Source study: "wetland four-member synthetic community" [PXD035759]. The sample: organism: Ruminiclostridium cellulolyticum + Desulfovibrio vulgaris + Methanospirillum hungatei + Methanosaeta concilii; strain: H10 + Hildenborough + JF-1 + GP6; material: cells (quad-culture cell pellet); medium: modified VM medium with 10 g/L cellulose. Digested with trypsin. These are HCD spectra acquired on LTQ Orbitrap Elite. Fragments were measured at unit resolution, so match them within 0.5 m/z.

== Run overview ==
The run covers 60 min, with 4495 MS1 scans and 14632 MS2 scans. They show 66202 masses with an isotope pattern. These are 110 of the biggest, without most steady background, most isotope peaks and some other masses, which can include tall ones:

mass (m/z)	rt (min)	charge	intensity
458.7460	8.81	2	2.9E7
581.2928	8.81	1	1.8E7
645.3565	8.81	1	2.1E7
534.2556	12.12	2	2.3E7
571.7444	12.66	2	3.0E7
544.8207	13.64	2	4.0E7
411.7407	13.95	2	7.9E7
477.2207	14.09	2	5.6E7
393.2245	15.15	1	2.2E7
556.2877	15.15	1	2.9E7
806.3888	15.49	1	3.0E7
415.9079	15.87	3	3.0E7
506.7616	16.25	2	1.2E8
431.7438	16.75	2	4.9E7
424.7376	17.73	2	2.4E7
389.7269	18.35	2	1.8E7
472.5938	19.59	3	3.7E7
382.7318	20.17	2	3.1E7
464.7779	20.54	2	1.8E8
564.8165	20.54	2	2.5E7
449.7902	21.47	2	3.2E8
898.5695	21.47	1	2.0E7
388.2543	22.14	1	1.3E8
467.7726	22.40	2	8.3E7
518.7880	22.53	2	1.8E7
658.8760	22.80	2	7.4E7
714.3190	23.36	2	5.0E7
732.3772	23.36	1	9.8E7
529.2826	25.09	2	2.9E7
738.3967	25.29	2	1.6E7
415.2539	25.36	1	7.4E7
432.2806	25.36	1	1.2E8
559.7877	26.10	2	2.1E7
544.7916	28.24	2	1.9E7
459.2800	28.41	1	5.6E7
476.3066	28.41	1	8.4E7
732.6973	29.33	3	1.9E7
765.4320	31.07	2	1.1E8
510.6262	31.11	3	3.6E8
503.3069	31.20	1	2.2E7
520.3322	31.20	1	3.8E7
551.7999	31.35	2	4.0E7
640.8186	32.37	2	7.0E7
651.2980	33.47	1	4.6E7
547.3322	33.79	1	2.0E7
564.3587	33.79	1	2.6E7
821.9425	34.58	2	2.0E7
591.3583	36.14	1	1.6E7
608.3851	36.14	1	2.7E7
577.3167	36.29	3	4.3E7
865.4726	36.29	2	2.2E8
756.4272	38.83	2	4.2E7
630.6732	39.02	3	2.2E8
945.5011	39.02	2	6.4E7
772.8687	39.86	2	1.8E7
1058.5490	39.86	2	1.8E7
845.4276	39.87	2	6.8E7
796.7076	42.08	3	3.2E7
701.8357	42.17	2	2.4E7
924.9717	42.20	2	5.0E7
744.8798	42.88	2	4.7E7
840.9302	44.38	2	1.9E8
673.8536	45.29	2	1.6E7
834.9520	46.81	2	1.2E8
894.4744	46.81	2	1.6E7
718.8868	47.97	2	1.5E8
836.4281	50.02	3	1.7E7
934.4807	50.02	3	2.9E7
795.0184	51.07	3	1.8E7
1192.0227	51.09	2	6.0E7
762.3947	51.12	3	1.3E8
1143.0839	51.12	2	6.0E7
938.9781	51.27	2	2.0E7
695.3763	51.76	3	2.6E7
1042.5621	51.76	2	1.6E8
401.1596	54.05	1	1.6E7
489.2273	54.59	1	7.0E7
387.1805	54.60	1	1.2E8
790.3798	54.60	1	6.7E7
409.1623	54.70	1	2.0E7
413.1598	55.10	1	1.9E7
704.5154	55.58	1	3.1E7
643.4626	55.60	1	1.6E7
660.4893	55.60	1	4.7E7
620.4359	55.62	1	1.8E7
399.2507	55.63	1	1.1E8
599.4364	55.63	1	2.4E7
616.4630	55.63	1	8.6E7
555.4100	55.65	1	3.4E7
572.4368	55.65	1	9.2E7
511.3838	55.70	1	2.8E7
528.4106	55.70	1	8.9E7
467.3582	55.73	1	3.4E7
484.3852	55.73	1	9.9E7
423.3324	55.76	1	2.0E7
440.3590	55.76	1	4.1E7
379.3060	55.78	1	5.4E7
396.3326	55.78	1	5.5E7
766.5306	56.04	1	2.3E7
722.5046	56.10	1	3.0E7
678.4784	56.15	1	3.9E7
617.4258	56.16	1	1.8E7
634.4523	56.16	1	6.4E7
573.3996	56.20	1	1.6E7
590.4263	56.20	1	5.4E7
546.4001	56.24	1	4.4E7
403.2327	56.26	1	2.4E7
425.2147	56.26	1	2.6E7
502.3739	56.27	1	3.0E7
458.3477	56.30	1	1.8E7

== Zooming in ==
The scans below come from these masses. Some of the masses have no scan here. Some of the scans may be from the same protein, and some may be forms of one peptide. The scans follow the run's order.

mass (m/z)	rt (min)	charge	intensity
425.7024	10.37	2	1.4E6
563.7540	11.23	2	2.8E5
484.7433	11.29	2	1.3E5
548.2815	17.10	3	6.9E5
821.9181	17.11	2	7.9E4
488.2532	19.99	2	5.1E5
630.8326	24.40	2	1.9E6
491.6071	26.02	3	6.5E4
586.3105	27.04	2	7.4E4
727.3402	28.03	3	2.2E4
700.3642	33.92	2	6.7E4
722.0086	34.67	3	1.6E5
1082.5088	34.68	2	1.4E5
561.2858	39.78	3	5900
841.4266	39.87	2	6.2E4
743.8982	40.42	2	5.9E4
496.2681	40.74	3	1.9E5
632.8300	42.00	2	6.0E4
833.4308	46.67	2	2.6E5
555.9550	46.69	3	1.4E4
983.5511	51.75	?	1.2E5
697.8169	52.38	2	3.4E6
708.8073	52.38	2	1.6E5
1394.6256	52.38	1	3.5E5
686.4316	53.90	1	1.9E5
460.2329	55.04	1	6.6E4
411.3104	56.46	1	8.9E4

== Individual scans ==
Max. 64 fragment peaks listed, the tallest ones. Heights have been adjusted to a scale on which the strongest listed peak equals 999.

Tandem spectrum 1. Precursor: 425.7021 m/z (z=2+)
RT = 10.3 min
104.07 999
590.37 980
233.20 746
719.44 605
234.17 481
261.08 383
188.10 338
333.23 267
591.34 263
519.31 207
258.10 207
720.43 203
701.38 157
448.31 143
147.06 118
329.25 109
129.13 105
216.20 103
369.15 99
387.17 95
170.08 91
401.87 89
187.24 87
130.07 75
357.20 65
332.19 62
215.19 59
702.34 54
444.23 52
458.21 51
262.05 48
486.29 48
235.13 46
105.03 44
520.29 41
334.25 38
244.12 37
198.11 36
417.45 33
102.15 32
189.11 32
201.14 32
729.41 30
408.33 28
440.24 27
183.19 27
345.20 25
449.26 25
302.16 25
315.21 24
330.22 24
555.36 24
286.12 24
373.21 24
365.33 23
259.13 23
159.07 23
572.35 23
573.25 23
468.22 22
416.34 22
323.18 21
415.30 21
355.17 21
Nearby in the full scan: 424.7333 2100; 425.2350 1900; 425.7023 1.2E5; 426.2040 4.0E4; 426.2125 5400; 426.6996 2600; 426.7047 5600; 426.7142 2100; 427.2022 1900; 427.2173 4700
Best hit: EGM[Oxidation]DAALK (confidence 0.45); alternatively LM[Oxidation]EENAK (confidence 0.20)
The fragments do not clearly separate these candidates.
Annotation (first sequence): 102.15 = a1; 129.13 = y1-H2O; 147.06 = y1; 159.07 = a2; 187.24 = b2

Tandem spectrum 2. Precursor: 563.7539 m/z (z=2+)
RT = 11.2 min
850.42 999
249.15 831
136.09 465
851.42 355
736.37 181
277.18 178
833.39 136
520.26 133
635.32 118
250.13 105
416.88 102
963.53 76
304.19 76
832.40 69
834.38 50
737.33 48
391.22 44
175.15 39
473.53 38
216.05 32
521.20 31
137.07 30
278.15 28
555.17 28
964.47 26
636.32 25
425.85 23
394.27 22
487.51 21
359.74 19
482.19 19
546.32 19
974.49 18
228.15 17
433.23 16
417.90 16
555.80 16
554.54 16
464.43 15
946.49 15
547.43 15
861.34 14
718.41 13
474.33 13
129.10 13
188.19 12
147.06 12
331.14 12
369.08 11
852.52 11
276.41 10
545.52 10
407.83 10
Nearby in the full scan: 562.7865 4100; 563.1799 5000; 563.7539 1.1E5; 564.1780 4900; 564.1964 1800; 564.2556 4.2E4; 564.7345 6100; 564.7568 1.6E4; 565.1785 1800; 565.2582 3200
Best hit: YINTDSEER (confidence 0.99)
Annotation: 175.15 = y1; 249.15 = a2; 277.18 = b2; 304.19 = y2; 391.22 = b3; 416.88 = y7-H2O 2+; 425.85 = y7 2+; 433.23 = y3; 520.26 = y4; 521.20 = y4 isotope; 635.32 = y5; 636.32 = y5 isotope; 736.37 = y6; 737.33 = y6 isotope; 832.40 = y7-H2O; 833.39 = y7-NH3; 834.38 = y7-NH3 isotope; 850.42 = y7; 851.42 = y7 isotope; 963.53 = y8; 964.47 = y8 isotope

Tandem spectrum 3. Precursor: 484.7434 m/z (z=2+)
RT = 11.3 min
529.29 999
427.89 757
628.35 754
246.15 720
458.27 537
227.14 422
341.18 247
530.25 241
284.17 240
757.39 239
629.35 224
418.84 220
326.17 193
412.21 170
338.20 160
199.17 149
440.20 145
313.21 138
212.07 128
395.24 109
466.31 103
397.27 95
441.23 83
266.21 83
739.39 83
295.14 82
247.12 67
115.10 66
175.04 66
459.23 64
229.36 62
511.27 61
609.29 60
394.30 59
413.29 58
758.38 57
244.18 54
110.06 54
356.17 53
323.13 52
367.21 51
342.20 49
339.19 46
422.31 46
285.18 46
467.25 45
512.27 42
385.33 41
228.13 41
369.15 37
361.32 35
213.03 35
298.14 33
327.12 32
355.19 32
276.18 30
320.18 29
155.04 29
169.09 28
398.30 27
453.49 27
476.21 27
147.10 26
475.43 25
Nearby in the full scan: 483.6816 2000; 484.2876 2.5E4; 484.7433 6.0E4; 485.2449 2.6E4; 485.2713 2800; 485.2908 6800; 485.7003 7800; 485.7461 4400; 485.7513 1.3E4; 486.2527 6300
Best hit: GGPEVAPDAR (confidence 0.99)
Annotation: 115.10 = b2; 175.04 = y1; 212.07 = b3; 246.15 = y2; 313.21 = a4; 323.13 = b4-H2O; 341.18 = b4; 361.32 = y3; 412.21 = a5; 418.84 = y8-H2O 2+; 422.31 = b5-H2O; 427.89 = y8 2+; 440.20 = b5; 458.27 = y4; 459.23 = y4 isotope; 529.29 = y5; 530.25 = y5 isotope; 628.35 = y6; 629.35 = y6 isotope; 739.39 = y7-H2O; 757.39 = y7; 758.38 = y7 isotope

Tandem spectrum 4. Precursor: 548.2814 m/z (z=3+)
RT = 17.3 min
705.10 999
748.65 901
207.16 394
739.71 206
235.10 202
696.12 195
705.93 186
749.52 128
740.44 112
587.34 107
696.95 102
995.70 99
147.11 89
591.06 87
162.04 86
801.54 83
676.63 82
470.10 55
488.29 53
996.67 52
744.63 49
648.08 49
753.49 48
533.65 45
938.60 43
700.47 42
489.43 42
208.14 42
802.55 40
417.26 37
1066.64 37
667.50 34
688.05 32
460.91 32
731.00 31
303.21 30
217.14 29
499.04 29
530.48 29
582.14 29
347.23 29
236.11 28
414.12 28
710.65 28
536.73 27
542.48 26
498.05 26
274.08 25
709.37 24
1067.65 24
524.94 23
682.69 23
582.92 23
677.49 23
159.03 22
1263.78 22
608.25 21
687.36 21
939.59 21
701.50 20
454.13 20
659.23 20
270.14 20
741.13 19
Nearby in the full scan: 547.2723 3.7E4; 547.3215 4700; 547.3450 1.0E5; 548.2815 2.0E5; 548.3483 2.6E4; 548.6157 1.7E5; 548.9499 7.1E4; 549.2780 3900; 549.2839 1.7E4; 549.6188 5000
Best hit: FSGGNNAGHTIVANGVK (confidence 0.99)
Annotation: 147.11 = y1; 207.16 = a2; 217.14 = b2-H2O; 235.10 = b2; 274.08 = b3-H2O; 303.21 = y3; 417.26 = y4; 488.29 = y5; 587.34 = y6; 591.06 = y12 2+; 676.63 = y14 2+; 687.36 = b8-H2O; 696.12 = y15-H2O 2+; 700.47 = y7; 701.50 = y7 isotope; 705.10 = y15 2+; 748.65 = y16 2+; 801.54 = y8; 802.55 = y8 isotope; 938.60 = y9; 939.59 = y9 isotope; 995.70 = y10; 996.67 = y10 isotope; 1066.64 = y11; 1067.65 = y11 isotope

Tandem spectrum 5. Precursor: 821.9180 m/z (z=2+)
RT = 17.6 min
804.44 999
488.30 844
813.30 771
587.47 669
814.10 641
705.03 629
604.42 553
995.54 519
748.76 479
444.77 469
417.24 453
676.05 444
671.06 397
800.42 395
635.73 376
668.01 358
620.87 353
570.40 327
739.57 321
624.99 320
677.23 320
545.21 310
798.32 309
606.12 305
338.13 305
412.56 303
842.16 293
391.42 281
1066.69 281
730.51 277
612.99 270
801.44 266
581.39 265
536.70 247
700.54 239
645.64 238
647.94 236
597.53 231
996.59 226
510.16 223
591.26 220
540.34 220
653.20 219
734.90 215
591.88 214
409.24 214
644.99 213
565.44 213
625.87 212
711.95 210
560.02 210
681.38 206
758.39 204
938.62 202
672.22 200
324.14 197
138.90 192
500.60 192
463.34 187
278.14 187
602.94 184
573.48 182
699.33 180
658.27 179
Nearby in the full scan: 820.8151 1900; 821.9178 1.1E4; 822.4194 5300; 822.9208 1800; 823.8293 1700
Same neutral mass as scan 4, at another charge and at about the same time. The peaks in common include scan 4's y5, y6, y7, y8, y9, y10, y11 and y15 2+.
Best hit: FSGGNNAGHTIVANGVK (confidence 0.99)
Annotation: 417.24 = y4; 488.30 = y5; 587.47 = y6; 647.94 = y13 2+; 671.06 = b14 2+; 699.33 = b15 2+; 700.54 = y7; 705.03 = y15 2+; 801.44 = y8; 938.62 = y9; 995.54 = y10; 996.59 = y10 isotope; 1066.69 = y11

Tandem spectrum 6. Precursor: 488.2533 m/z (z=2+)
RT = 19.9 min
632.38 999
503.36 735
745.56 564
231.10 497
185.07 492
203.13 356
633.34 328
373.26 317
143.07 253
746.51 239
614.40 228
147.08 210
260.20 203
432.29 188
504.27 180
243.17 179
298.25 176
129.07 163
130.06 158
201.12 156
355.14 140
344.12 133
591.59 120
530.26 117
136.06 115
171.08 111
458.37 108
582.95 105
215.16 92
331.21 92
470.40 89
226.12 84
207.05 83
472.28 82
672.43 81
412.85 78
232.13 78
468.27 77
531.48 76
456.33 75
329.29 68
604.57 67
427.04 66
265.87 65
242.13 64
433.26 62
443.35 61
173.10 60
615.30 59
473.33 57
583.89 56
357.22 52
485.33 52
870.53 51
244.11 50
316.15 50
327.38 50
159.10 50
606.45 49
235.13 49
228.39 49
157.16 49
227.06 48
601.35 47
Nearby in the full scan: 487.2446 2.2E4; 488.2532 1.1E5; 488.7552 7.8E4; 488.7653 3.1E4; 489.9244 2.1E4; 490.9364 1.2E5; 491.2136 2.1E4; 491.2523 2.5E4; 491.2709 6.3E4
Best hit: DDLEATAIK (confidence 0.99)
Annotation: 129.07 = y1-H2O; 147.08 = y1; 203.13 = a2; 231.10 = b2; 242.13 = y2-H2O; 243.17 = y2-NH3 or y5-H2O 2+; 260.20 = y2; 316.15 = a3; 331.21 = y3; 344.12 = b3; 373.26 = y7 2+; 432.29 = y4; 433.26 = y4 isotope; 485.33 = y5-H2O; 503.36 = y5; 504.27 = y5 isotope; 614.40 = y6-H2O; 632.38 = y6; 633.34 = y6 isotope; 745.56 = y7; 746.51 = y7 isotope

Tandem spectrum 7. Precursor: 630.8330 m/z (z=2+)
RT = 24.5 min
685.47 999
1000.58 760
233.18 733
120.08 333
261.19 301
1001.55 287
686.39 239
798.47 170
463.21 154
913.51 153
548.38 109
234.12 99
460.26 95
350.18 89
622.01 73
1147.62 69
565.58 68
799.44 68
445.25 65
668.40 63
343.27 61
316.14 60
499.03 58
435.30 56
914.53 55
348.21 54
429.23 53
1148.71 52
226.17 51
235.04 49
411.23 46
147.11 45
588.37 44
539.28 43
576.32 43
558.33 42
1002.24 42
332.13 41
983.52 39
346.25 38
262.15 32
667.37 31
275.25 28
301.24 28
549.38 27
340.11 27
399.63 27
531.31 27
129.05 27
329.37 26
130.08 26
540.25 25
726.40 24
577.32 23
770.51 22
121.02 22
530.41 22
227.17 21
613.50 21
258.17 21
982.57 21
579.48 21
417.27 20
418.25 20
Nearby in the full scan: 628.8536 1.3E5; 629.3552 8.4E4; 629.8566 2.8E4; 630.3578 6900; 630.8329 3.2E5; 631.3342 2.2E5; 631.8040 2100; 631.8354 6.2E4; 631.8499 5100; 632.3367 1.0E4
Best hit: LFSDLPQNAQK (confidence 0.99)
Annotation: 120.08 = imm. F; 147.11 = y1; 233.18 = a2; 258.17 = y2-NH3; 261.19 = b2; 275.25 = y2; 343.27 = y6 2+; 346.25 = y3; 348.21 = b3; 435.30 = a4; 445.25 = b4-H2O; 460.26 = y4; 463.21 = b4; 548.38 = a5; 558.33 = b5-H2O; 576.32 = b5; 588.37 = y5; 622.01 = parent-H2O 2+; 667.37 = y6-H2O; 668.40 = y6-NH3; 685.47 = y6; 686.39 = y6 isotope; 798.47 = y7; 799.44 = y7 isotope; 913.51 = y8; 914.53 = y8 isotope; 982.57 = y9-H2O; 983.52 = y9-NH3; 1000.58 = y9; 1001.55 = y9 isotope; 1147.62 = y10; 1148.71 = y10 isotope

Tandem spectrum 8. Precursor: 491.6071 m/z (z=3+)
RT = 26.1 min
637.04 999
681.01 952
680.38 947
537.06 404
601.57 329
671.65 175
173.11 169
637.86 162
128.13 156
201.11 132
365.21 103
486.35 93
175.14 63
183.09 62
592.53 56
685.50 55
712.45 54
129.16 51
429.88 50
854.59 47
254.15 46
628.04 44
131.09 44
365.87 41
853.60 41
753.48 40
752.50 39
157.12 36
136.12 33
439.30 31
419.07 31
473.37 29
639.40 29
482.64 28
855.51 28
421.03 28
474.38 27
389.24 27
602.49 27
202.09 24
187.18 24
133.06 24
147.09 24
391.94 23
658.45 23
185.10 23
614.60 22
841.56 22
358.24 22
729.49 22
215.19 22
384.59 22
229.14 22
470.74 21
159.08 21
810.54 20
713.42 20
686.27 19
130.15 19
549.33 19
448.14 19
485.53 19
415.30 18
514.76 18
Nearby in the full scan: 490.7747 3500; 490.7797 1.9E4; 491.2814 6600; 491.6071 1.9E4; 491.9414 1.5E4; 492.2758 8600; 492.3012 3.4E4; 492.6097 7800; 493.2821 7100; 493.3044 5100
Best hit: ISAETLEPSRLTR (confidence 0.99)
Annotation: 173.11 = a2; 175.14 = y1; 183.09 = b2-H2O; 201.11 = b2; 254.15 = b3-H2O; 365.21 = y6 2+; 389.24 = y3; 429.88 = y7 2+; 486.35 = y8 2+; 537.06 = y9 2+; 601.57 = y10 2+; 637.04 = y11 2+; 671.65 = y12-H2O 2+; 680.38 = y12 2+; 729.49 = y6

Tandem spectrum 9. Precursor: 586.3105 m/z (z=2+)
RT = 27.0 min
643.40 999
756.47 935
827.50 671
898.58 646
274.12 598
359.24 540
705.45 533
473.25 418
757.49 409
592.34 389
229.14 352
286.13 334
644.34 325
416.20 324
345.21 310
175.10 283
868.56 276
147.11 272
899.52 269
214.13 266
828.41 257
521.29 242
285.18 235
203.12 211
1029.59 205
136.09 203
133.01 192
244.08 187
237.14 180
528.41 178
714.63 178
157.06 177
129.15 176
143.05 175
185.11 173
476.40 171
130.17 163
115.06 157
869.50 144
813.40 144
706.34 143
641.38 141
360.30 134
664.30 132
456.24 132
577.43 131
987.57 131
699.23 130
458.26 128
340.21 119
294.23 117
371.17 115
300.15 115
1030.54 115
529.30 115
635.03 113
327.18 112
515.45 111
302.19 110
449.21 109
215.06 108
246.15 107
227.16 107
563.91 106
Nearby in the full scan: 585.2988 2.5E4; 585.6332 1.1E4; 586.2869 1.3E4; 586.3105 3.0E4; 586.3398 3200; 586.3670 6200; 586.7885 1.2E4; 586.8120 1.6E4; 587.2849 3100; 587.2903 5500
Best hit: AAMAALGINPDK (confidence 0.99)
Annotation: 115.06 = a2; 129.15 = y1-H2O; 143.05 = b2; 147.11 = y1; 246.15 = a3; 274.12 = b3; 327.18 = b4-H2O; 345.21 = b4; 359.24 = y3; 360.30 = y3 isotope; 416.20 = b5; 456.24 = y4-NH3; 473.25 = y4; 515.45 = y10 2+; 577.43 = parent-H2O 2+; 643.40 = y6; 644.34 = y6 isotope; 756.47 = y7; 757.49 = y7 isotope; 813.40 = b9; 827.50 = y8; 828.41 = y8 isotope; 898.58 = y9; 899.52 = y9 isotope; 1029.59 = y10; 1030.54 = y10 isotope

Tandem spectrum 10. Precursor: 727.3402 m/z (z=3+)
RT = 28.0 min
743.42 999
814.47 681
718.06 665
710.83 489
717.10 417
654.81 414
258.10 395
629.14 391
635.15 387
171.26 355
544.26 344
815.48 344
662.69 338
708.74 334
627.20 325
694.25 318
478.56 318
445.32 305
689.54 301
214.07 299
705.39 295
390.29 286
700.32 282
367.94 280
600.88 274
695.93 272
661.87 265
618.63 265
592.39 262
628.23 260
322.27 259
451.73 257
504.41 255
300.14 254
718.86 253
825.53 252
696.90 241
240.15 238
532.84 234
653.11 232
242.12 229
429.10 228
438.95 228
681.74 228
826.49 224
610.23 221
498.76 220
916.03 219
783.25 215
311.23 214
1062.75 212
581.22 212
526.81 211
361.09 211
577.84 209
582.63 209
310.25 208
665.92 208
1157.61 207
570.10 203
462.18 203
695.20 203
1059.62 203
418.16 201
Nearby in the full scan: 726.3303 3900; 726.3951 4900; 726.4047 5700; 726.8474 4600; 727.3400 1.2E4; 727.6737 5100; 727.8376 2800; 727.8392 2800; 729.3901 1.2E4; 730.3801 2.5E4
Best hit: EQAGGTTSGM[Oxidation]ANNMAGGALGLGAK (confidence 0.50); alternatively EQAGGTTSGMANNM[Oxidation]AGGALGLGAK (confidence 0.35)
Positional isomers that this scan does not fully resolve.
Annotation (first sequence): 240.15 = b2-H2O; 258.10 = b2; 445.32 = y5; 544.26 = b6; 743.42 = y9; 814.47 = y10; 815.48 = y10 isotope; 1059.62 = y12

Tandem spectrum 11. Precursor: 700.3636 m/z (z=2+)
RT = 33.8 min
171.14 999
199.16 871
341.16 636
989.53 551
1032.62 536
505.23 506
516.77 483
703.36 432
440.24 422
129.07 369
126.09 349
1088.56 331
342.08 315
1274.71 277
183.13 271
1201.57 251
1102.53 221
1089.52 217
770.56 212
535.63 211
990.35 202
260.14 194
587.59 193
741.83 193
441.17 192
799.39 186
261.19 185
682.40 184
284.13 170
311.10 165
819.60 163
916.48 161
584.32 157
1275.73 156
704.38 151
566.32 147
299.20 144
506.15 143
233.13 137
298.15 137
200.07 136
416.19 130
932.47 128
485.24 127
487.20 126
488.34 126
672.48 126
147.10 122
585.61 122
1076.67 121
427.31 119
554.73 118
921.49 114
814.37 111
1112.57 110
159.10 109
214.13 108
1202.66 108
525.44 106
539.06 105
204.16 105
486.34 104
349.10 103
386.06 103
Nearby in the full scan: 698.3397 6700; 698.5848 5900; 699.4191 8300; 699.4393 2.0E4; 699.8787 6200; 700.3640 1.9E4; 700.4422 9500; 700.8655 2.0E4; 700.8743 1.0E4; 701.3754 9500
Best hit: unknown

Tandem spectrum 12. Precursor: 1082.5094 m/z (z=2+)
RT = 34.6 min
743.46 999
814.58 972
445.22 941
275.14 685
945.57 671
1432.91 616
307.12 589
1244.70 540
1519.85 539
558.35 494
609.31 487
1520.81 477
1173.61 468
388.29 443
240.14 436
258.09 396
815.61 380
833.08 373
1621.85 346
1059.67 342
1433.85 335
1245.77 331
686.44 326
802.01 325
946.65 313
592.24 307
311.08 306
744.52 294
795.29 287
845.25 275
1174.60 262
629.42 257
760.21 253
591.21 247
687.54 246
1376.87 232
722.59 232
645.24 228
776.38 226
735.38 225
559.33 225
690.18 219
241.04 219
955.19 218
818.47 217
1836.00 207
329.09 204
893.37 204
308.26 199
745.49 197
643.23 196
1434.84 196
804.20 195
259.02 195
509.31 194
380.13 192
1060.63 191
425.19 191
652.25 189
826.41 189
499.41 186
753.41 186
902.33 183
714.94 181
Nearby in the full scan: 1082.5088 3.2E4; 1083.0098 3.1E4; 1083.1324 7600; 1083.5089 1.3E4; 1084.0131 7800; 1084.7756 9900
Best hit: EQAGGTTSGMANNMAGGALGLGAK (confidence 0.99)
Annotation: 240.14 = b2-H2O; 258.09 = b2; 275.14 = y3; 311.08 = b3-H2O; 329.09 = b3; 388.29 = y4; 425.19 = b5-H2O; 445.22 = y5; 558.35 = y6; 559.33 = y6 isotope; 629.42 = y7; 645.24 = b7; 686.44 = y8; 743.46 = y9; 744.52 = y9 isotope; 814.58 = y10; 815.61 = y10 isotope; 902.33 = b10-H2O; 945.57 = y11; 946.65 = y11 isotope; 1059.67 = y12; 1060.63 = y12 isotope; 1173.61 = y13; 1174.60 = y13 isotope; 1244.70 = y14; 1245.77 = y14 isotope; 1432.91 = y16; 1433.85 = y16 isotope; 1519.85 = y17; 1520.81 = y17 isotope; 1836.00 = y21

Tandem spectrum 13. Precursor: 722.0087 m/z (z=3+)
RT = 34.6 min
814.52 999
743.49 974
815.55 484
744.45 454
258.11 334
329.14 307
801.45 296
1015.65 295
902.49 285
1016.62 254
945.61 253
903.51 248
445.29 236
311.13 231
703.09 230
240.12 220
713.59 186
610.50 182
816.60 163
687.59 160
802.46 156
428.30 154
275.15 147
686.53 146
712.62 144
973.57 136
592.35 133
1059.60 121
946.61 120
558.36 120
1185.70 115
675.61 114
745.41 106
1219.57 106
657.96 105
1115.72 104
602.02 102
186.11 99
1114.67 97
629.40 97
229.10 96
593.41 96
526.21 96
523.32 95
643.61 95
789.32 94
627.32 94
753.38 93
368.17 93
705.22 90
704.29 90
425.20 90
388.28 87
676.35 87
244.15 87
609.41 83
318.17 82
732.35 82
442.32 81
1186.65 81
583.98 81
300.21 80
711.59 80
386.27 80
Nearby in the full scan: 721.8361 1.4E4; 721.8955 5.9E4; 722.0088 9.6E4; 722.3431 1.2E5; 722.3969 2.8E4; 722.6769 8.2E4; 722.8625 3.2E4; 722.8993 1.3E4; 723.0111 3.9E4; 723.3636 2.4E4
Same neutral mass as scan 12, at another charge and at about the same time. Shared peaks include that scan's y4, y5, y6, y7, y8, y9, y10 and y12.
Best hit: EQAGGTTSGMANNMAGGALGLGAK (confidence 0.99)
Annotation: 240.12 = b2-H2O; 258.11 = b2; 275.15 = y3; 311.13 = b3-H2O; 329.14 = b3; 368.17 = b4-H2O; 386.27 = b4; 388.28 = y4; 425.20 = b5-H2O; 428.30 = y5-NH3; 445.29 = y5; 526.21 = b6-H2O; 558.36 = y6; 610.50 = b13 2+; 627.32 = b7-H2O; 629.40 = y7; 686.53 = y8; 711.59 = b15 2+; 732.35 = b8; 743.49 = y9; 744.45 = y9 isotope; 789.32 = b9; 814.52 = y10; 815.55 = y10 isotope; 945.61 = y11 or b21 2+; 1059.60 = y12; 1219.57 = b13

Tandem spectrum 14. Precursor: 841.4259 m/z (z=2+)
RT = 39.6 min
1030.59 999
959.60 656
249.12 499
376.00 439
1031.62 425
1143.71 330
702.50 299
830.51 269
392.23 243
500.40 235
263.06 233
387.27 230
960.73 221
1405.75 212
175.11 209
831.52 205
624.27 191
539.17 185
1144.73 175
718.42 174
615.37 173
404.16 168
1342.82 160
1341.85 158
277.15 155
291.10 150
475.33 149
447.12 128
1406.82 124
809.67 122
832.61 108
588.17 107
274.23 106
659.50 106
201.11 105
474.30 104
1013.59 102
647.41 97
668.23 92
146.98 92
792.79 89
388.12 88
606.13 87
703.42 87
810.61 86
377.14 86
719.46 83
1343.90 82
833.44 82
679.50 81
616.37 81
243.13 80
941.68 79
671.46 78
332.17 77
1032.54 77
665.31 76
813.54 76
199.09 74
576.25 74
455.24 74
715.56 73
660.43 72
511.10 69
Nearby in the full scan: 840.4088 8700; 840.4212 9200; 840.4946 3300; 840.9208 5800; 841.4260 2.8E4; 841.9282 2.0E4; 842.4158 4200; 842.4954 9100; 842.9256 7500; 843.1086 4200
Best hit: YIDM[Oxidation]LAEQSDIIVR (confidence 0.99)
Annotation: 175.11 = y1; 249.12 = a2; 274.23 = y2; 277.15 = b2; 387.27 = y3; 392.23 = b3; 500.40 = y4; 539.17 = b4; 615.37 = y5; 616.37 = y5 isotope; 624.27 = a5; 702.50 = y6; 813.54 = y7-NH3; 830.51 = y7; 941.68 = y8-H2O; 959.60 = y8; 960.73 = y8 isotope; 1013.59 = y9-NH3; 1030.59 = y9; 1031.62 = y9 isotope; 1143.71 = y10; 1144.73 = y10 isotope; 1405.75 = y12; 1406.82 = y12 isotope

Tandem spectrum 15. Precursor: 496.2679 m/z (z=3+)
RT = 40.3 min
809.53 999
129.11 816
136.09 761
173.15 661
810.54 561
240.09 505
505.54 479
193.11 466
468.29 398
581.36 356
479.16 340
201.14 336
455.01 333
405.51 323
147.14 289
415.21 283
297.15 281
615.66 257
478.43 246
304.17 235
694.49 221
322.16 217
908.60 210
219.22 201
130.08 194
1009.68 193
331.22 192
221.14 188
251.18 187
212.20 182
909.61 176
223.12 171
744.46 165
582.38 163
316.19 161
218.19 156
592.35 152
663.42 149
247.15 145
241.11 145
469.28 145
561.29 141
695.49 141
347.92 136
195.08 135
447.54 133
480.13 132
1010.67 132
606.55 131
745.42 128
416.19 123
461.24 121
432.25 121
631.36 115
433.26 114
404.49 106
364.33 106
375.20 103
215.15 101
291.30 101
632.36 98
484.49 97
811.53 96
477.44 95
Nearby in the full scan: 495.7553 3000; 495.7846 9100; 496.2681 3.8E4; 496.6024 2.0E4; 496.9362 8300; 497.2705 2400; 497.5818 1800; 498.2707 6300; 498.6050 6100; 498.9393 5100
Best hit: EQGYTVDILHLAK (confidence 0.98)
Annotation: 129.11 = y1-H2O; 136.09 = imm. Y; 147.14 = y1; 201.14 = y2-NH3; 218.19 = y2; 240.09 = b2-H2O; 291.30 = y5 2+; 297.15 = b3-H2O; 331.22 = y3; 347.92 = y6 2+; 405.51 = y7 2+; 455.01 = y8 2+; 461.24 = b4-NH3; 468.29 = y4; 469.28 = y4 isotope; 505.54 = y9 2+; 561.29 = b5-H2O; 581.36 = y5; 582.38 = y5 isotope; 615.66 = y11 2+; 694.49 = y6; 809.53 = y7; 810.54 = y7 isotope; 908.60 = y8; 1009.68 = y9; 1010.67 = y9 isotope

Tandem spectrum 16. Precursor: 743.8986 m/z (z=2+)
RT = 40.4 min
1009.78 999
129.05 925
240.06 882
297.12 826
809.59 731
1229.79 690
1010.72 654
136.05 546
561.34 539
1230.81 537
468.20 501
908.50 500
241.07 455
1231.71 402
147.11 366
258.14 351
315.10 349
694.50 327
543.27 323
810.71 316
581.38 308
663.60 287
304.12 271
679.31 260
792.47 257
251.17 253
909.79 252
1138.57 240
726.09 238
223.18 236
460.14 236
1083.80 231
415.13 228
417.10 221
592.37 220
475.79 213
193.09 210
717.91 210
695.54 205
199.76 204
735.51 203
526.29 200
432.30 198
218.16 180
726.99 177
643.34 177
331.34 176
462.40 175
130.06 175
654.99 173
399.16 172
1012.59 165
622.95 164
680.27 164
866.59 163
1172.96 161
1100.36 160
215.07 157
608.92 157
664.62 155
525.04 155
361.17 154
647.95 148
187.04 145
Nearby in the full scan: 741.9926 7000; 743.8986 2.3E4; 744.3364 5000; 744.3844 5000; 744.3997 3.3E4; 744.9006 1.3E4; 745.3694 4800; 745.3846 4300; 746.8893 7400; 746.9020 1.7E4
The same neutral mass as scan 15, in a different charge state and at about the same time. Shared peaks include scan 15's y2, y3, y4, y5, y6, y7, y8 and y9.
Best hit: EQGYTVDILHLAK (confidence 0.99)
Annotation: 129.05 = y1-H2O; 136.05 = imm. Y; 147.11 = y1; 218.16 = y2; 240.06 = b2-H2O; 258.14 = b2; 297.12 = b3-H2O; 315.10 = b3; 331.34 = y3; 460.14 = b4-H2O; 468.20 = y4; 561.34 = b5-H2O; 581.38 = y5; 679.31 = y12 2+; 694.50 = y6; 792.47 = y7-NH3; 809.59 = y7; 810.71 = y7 isotope; 908.50 = y8; 1009.78 = y9; 1010.72 = y9 isotope; 1138.57 = b10-H2O; 1229.79 = y11; 1230.81 = y11 isotope

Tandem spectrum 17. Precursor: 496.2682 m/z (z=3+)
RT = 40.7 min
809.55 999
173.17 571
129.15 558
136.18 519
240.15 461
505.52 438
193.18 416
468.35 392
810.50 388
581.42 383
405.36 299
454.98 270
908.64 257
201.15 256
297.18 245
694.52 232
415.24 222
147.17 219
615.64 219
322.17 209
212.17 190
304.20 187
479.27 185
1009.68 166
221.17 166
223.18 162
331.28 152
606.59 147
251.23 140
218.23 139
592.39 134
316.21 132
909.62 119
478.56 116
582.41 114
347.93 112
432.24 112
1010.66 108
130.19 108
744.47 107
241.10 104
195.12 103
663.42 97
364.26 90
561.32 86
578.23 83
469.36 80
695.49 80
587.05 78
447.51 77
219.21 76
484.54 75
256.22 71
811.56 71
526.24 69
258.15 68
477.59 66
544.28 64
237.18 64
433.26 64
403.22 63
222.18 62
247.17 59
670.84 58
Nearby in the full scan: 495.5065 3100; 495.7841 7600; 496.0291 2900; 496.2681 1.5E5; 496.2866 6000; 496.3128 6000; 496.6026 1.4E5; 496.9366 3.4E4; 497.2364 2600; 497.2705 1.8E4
Same neutral mass as scan 16, at another charge and at about the same time. Recurring here: scan 16's y2, y3, y4, y5, y6, y7, y8 and y9.
Best hit: EQGYTVDILHLAK (confidence 0.99)
Annotation: 129.15 = y1-H2O; 136.18 = imm. Y; 147.17 = y1; 201.15 = y2-NH3; 218.23 = y2; 240.15 = b2-H2O; 258.15 = b2; 297.18 = b3-H2O; 331.28 = y3; 347.93 = y6 2+; 405.36 = y7 2+; 454.98 = y8 2+; 468.35 = y4; 469.36 = y4 isotope; 505.52 = y9 2+; 561.32 = b5-H2O; 581.42 = y5; 582.41 = y5 isotope; 587.05 = y10 2+; 606.59 = y11-H2O 2+; 615.64 = y11 2+; 694.52 = y6; 695.49 = y6 isotope; 809.55 = y7; 810.50 = y7 isotope; 908.64 = y8; 909.62 = y8 isotope; 1009.68 = y9; 1010.66 = y9 isotope

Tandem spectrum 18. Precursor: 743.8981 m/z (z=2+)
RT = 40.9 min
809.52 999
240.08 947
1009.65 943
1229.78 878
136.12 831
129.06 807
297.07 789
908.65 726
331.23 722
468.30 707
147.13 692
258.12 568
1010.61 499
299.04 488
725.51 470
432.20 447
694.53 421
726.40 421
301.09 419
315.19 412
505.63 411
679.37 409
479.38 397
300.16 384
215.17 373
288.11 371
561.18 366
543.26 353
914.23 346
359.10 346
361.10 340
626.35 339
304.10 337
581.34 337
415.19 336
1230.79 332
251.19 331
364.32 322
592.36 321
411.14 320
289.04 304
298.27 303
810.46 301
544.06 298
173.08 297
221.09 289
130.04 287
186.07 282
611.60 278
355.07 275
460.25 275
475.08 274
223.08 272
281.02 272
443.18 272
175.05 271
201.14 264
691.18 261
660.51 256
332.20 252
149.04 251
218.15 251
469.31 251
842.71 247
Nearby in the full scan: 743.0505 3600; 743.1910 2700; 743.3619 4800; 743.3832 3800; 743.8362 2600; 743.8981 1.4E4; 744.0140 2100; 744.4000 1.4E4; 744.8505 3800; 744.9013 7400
Same neutral mass as scan 15, at another charge. Shared peaks include scan 15's y3, y4, y5, y6, y7, y8, y9 and y9 2+.
Best hit: EQGYTVDILHLAK (confidence 0.99)
Annotation: 136.12 = imm. Y; 147.13 = y1; 201.14 = y2-NH3; 218.15 = y2; 258.12 = b2; 315.19 = b3; 331.23 = y3; 460.25 = b4-H2O; 468.30 = y4; 469.31 = y4 isotope; 505.63 = y9 2+; 581.34 = y5; 679.37 = y12 2+; 694.53 = y6; 809.52 = y7; 810.46 = y7 isotope; 908.65 = y8; 1009.65 = y9; 1010.61 = y9 isotope; 1229.78 = y11; 1230.79 = y11 isotope

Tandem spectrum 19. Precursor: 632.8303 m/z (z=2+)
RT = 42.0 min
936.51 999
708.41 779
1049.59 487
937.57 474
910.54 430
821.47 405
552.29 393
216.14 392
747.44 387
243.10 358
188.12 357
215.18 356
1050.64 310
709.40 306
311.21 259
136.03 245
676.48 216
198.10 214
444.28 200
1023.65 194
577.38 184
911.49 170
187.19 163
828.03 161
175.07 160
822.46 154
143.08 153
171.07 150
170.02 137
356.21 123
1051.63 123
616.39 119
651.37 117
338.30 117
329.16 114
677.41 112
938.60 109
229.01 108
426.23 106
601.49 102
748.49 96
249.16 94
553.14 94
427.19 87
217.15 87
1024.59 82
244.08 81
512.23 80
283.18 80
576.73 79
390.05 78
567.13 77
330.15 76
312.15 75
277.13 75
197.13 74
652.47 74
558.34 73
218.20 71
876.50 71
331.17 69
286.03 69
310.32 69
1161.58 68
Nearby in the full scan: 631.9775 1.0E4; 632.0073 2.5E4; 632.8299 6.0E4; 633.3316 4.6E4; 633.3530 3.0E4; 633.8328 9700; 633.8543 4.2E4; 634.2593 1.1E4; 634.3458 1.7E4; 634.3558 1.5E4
Best hit: NTIDLGVFTER (confidence 0.99)
Annotation: 175.07 = y1; 188.12 = a2; 198.10 = b2-H2O; 216.14 = b2; 286.03 = y2-H2O; 311.21 = b3-H2O; 329.16 = b3; 426.23 = b4-H2O; 444.28 = b4; 552.29 = y4; 553.14 = y4 isotope; 651.37 = y5; 708.41 = y6; 709.40 = y6 isotope; 821.47 = y7; 822.46 = y7 isotope; 936.51 = y8; 937.57 = y8 isotope; 1049.59 = y9; 1050.64 = y9 isotope

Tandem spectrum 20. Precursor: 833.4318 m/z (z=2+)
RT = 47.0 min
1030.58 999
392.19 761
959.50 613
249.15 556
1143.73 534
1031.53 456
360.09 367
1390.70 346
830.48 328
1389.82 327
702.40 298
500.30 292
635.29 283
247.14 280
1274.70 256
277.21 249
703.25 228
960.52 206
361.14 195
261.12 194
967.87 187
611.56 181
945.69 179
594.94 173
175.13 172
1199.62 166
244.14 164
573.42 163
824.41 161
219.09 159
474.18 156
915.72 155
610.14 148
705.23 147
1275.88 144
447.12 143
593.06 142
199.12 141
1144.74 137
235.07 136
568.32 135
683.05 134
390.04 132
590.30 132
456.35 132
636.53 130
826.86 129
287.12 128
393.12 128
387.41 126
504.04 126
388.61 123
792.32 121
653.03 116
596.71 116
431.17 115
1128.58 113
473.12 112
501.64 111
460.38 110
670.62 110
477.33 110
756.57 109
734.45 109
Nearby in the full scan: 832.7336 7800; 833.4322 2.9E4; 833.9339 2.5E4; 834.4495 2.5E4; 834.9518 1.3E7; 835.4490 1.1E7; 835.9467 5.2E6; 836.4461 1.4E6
Against scan 14, the neutral mass is about 15.99 Da lighter. The peaks in common include scan 14's y1, y3, y4, y6, y7, y8, y9 and y10. Shifted by that mass: that scan's y12 to 1389.82.
Best hit: YIDMLAEQSDIIVR (confidence 0.99)
Annotation: 175.13 = y1; 249.15 = a2; 277.21 = b2; 387.41 = y3; 392.19 = b3; 393.12 = b3 isotope; 500.30 = y4; 702.40 = y6; 824.41 = parent-H2O 2+; 830.48 = y7; 959.50 = y8; 960.52 = y8 isotope; 1030.58 = y9; 1031.53 = y9 isotope; 1143.73 = y10; 1144.74 = y10 isotope; 1274.70 = y11; 1275.88 = y11 isotope; 1389.82 = y12; 1390.70 = y12 isotope

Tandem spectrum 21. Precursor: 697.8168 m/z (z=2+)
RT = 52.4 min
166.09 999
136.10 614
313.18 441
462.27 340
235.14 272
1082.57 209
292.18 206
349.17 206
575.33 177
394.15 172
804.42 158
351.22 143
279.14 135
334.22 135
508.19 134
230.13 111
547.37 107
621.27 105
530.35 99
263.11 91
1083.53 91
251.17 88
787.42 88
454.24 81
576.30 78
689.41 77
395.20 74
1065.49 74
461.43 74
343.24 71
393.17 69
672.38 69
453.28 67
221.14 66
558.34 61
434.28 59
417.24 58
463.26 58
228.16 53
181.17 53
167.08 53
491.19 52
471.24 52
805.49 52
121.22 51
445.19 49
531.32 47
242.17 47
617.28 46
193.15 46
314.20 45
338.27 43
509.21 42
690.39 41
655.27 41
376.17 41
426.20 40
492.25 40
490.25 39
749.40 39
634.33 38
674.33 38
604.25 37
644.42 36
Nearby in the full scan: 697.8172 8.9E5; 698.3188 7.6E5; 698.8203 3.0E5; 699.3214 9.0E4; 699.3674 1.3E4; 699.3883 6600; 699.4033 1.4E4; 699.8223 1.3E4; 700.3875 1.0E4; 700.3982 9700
Best hit: LGYQLNDYDFF (confidence 0.99)
Annotation: 136.10 = imm. Y; 166.09 = y1; 313.18 = y2; 334.22 = b3; 434.28 = a4; 445.19 = b4-NH3; 462.27 = b4; 463.26 = b4 isotope; 547.37 = a5; 558.34 = b5-NH3; 575.33 = b5; 576.30 = b5 isotope; 672.38 = b6-NH3; 689.41 = b6; 690.39 = b6 isotope; 787.42 = b7-NH3; 804.42 = b7; 805.49 = b7 isotope; 1065.49 = b9-NH3; 1082.57 = b9; 1083.53 = b9 isotope

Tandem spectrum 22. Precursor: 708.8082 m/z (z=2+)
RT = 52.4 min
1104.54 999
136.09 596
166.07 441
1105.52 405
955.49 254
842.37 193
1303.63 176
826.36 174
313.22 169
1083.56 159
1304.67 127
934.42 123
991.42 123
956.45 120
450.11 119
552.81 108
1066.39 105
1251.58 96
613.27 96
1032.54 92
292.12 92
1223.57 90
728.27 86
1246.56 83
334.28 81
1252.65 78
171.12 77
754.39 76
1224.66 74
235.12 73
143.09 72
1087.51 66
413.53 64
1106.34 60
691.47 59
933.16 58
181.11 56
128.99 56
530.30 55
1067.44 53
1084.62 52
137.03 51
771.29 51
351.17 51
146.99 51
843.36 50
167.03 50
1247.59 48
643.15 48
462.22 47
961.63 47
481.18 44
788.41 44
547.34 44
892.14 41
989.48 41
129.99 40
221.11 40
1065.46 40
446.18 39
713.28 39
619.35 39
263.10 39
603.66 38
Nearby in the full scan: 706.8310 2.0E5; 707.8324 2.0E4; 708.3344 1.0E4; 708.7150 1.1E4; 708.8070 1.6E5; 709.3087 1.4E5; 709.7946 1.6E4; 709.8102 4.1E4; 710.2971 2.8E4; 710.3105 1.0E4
Relative to scan 21, this peptide measures about 21.98 Da heavier. The peaks in common include scan 21's b3, b4, y1 and y2. Moved by the same mass: that scan's b9 to 1104.54.
Best hit: LGYQLNDYDFF, carrying a sodium ion in place of a proton (+21.982 Da) at an undetermined site (confidence 0.90)
Annotation: 136.09 = imm. Y; 143.09 = a2; 166.07 = y1; 171.12 = b2; 313.22 = y2; 334.28 = b3; 450.11 = y3; 462.22 = b4; 547.34 = a5; 613.27 = y4; 728.27 = y5; 842.37 = y6; 843.36 = y6 isotope; 955.49 = y7; 956.45 = y7 isotope; 1065.46 = y8-H2O; 1066.39 = y8-NH3; 1067.44 = y8-NH3 isotope; 1083.56 = y8; 1084.62 = y8 isotope; 1087.51 = b9-NH3; 1104.54 = b9; 1105.52 = b9 isotope; 1223.57 = a10; 1246.56 = y9; 1247.59 = y9 isotope; 1251.58 = b10; 1252.65 = b10 isotope; 1303.63 = y10; 1304.67 = y10 isotope

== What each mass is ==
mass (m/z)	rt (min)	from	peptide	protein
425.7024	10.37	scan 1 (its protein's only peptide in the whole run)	EGM[Oxidation]DAALK (only a guess)	Pyridoxal-dependent decarboxylase (B8I983), if the peptide is right (rests on one peptide)
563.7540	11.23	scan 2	YINTDSEER	argS
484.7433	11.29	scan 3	GGPEVAPDAR	Peptidase S74 domain-containing protein (B8I243)
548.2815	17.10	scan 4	FSGGNNAGHTIVANGVK	purA
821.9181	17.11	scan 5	FSGGNNAGHTIVANGVK	purA
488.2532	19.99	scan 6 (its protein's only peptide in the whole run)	DDLEATAIK	fabV (rests on one peptide)
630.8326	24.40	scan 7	LFSDLPQNAQK	purA
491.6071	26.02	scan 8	ISAETLEPSRLTR	argS
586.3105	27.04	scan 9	AAMAALGINPDK	argS
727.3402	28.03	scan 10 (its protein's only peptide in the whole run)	EQAGGTTSGM[Oxidation]ANNMAGGALGLGAK (site uncertain)	Sporulation protein YtfJ (B8I866) (rests on one peptide)
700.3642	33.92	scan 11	no label	-
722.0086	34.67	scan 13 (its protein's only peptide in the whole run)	EQAGGTTSGMANNMAGGALGLGAK	Sporulation protein YtfJ (B8I866) (rests on one peptide)
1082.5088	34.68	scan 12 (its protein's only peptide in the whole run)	EQAGGTTSGMANNMAGGALGLGAK	Sporulation protein YtfJ (B8I866) (rests on one peptide)
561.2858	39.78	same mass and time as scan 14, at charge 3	YIDM[Oxidation]LAEQSDIIVR	purA
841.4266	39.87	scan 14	YIDM[Oxidation]LAEQSDIIVR	purA
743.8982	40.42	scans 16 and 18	EQGYTVDILHLAK	Radical SAM domain protein (B8I9E8)
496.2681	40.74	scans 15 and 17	EQGYTVDILHLAK	Radical SAM domain protein (B8I9E8)
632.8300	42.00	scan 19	NTIDLGVFTER	Radical SAM domain protein (B8I9E8)
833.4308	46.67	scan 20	YIDMLAEQSDIIVR	purA
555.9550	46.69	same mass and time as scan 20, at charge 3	YIDMLAEQSDIIVR	purA
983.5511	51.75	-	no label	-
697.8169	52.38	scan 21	LGYQLNDYDFF	Radical SAM domain protein (B8I9E8)
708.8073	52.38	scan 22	LGYQLNDYDFF and a sodium ion in place of a proton (+21.982 Da), position not fixed by the fragments	Radical SAM domain protein (B8I9E8)
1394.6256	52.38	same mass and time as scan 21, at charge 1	LGYQLNDYDFF	Radical SAM domain protein (B8I9E8)
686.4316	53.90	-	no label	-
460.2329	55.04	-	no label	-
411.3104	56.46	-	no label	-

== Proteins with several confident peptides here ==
- Scans 2, 8 and 9: 3 peptides of Arginine--tRNA ligase (argS, B8I592). These scans cover residues 228-236, 359-370 and 497-509 of its 564 residues.
- Scans 4, 5, 7, 14 and 20: 3 peptides of Adenylosuccinate synthetase (purA, B8I5L3). These scans cover residues 19-49 and 385-395 of its 424 residues.
- Scans 15, 16, 17, 18, 19, 21 and 22: 3 peptides of Radical SAM domain protein (Ccel_1046, B8I9E8). These scans cover residues 43-55, 382-392 and 480-490 of its 490 residues.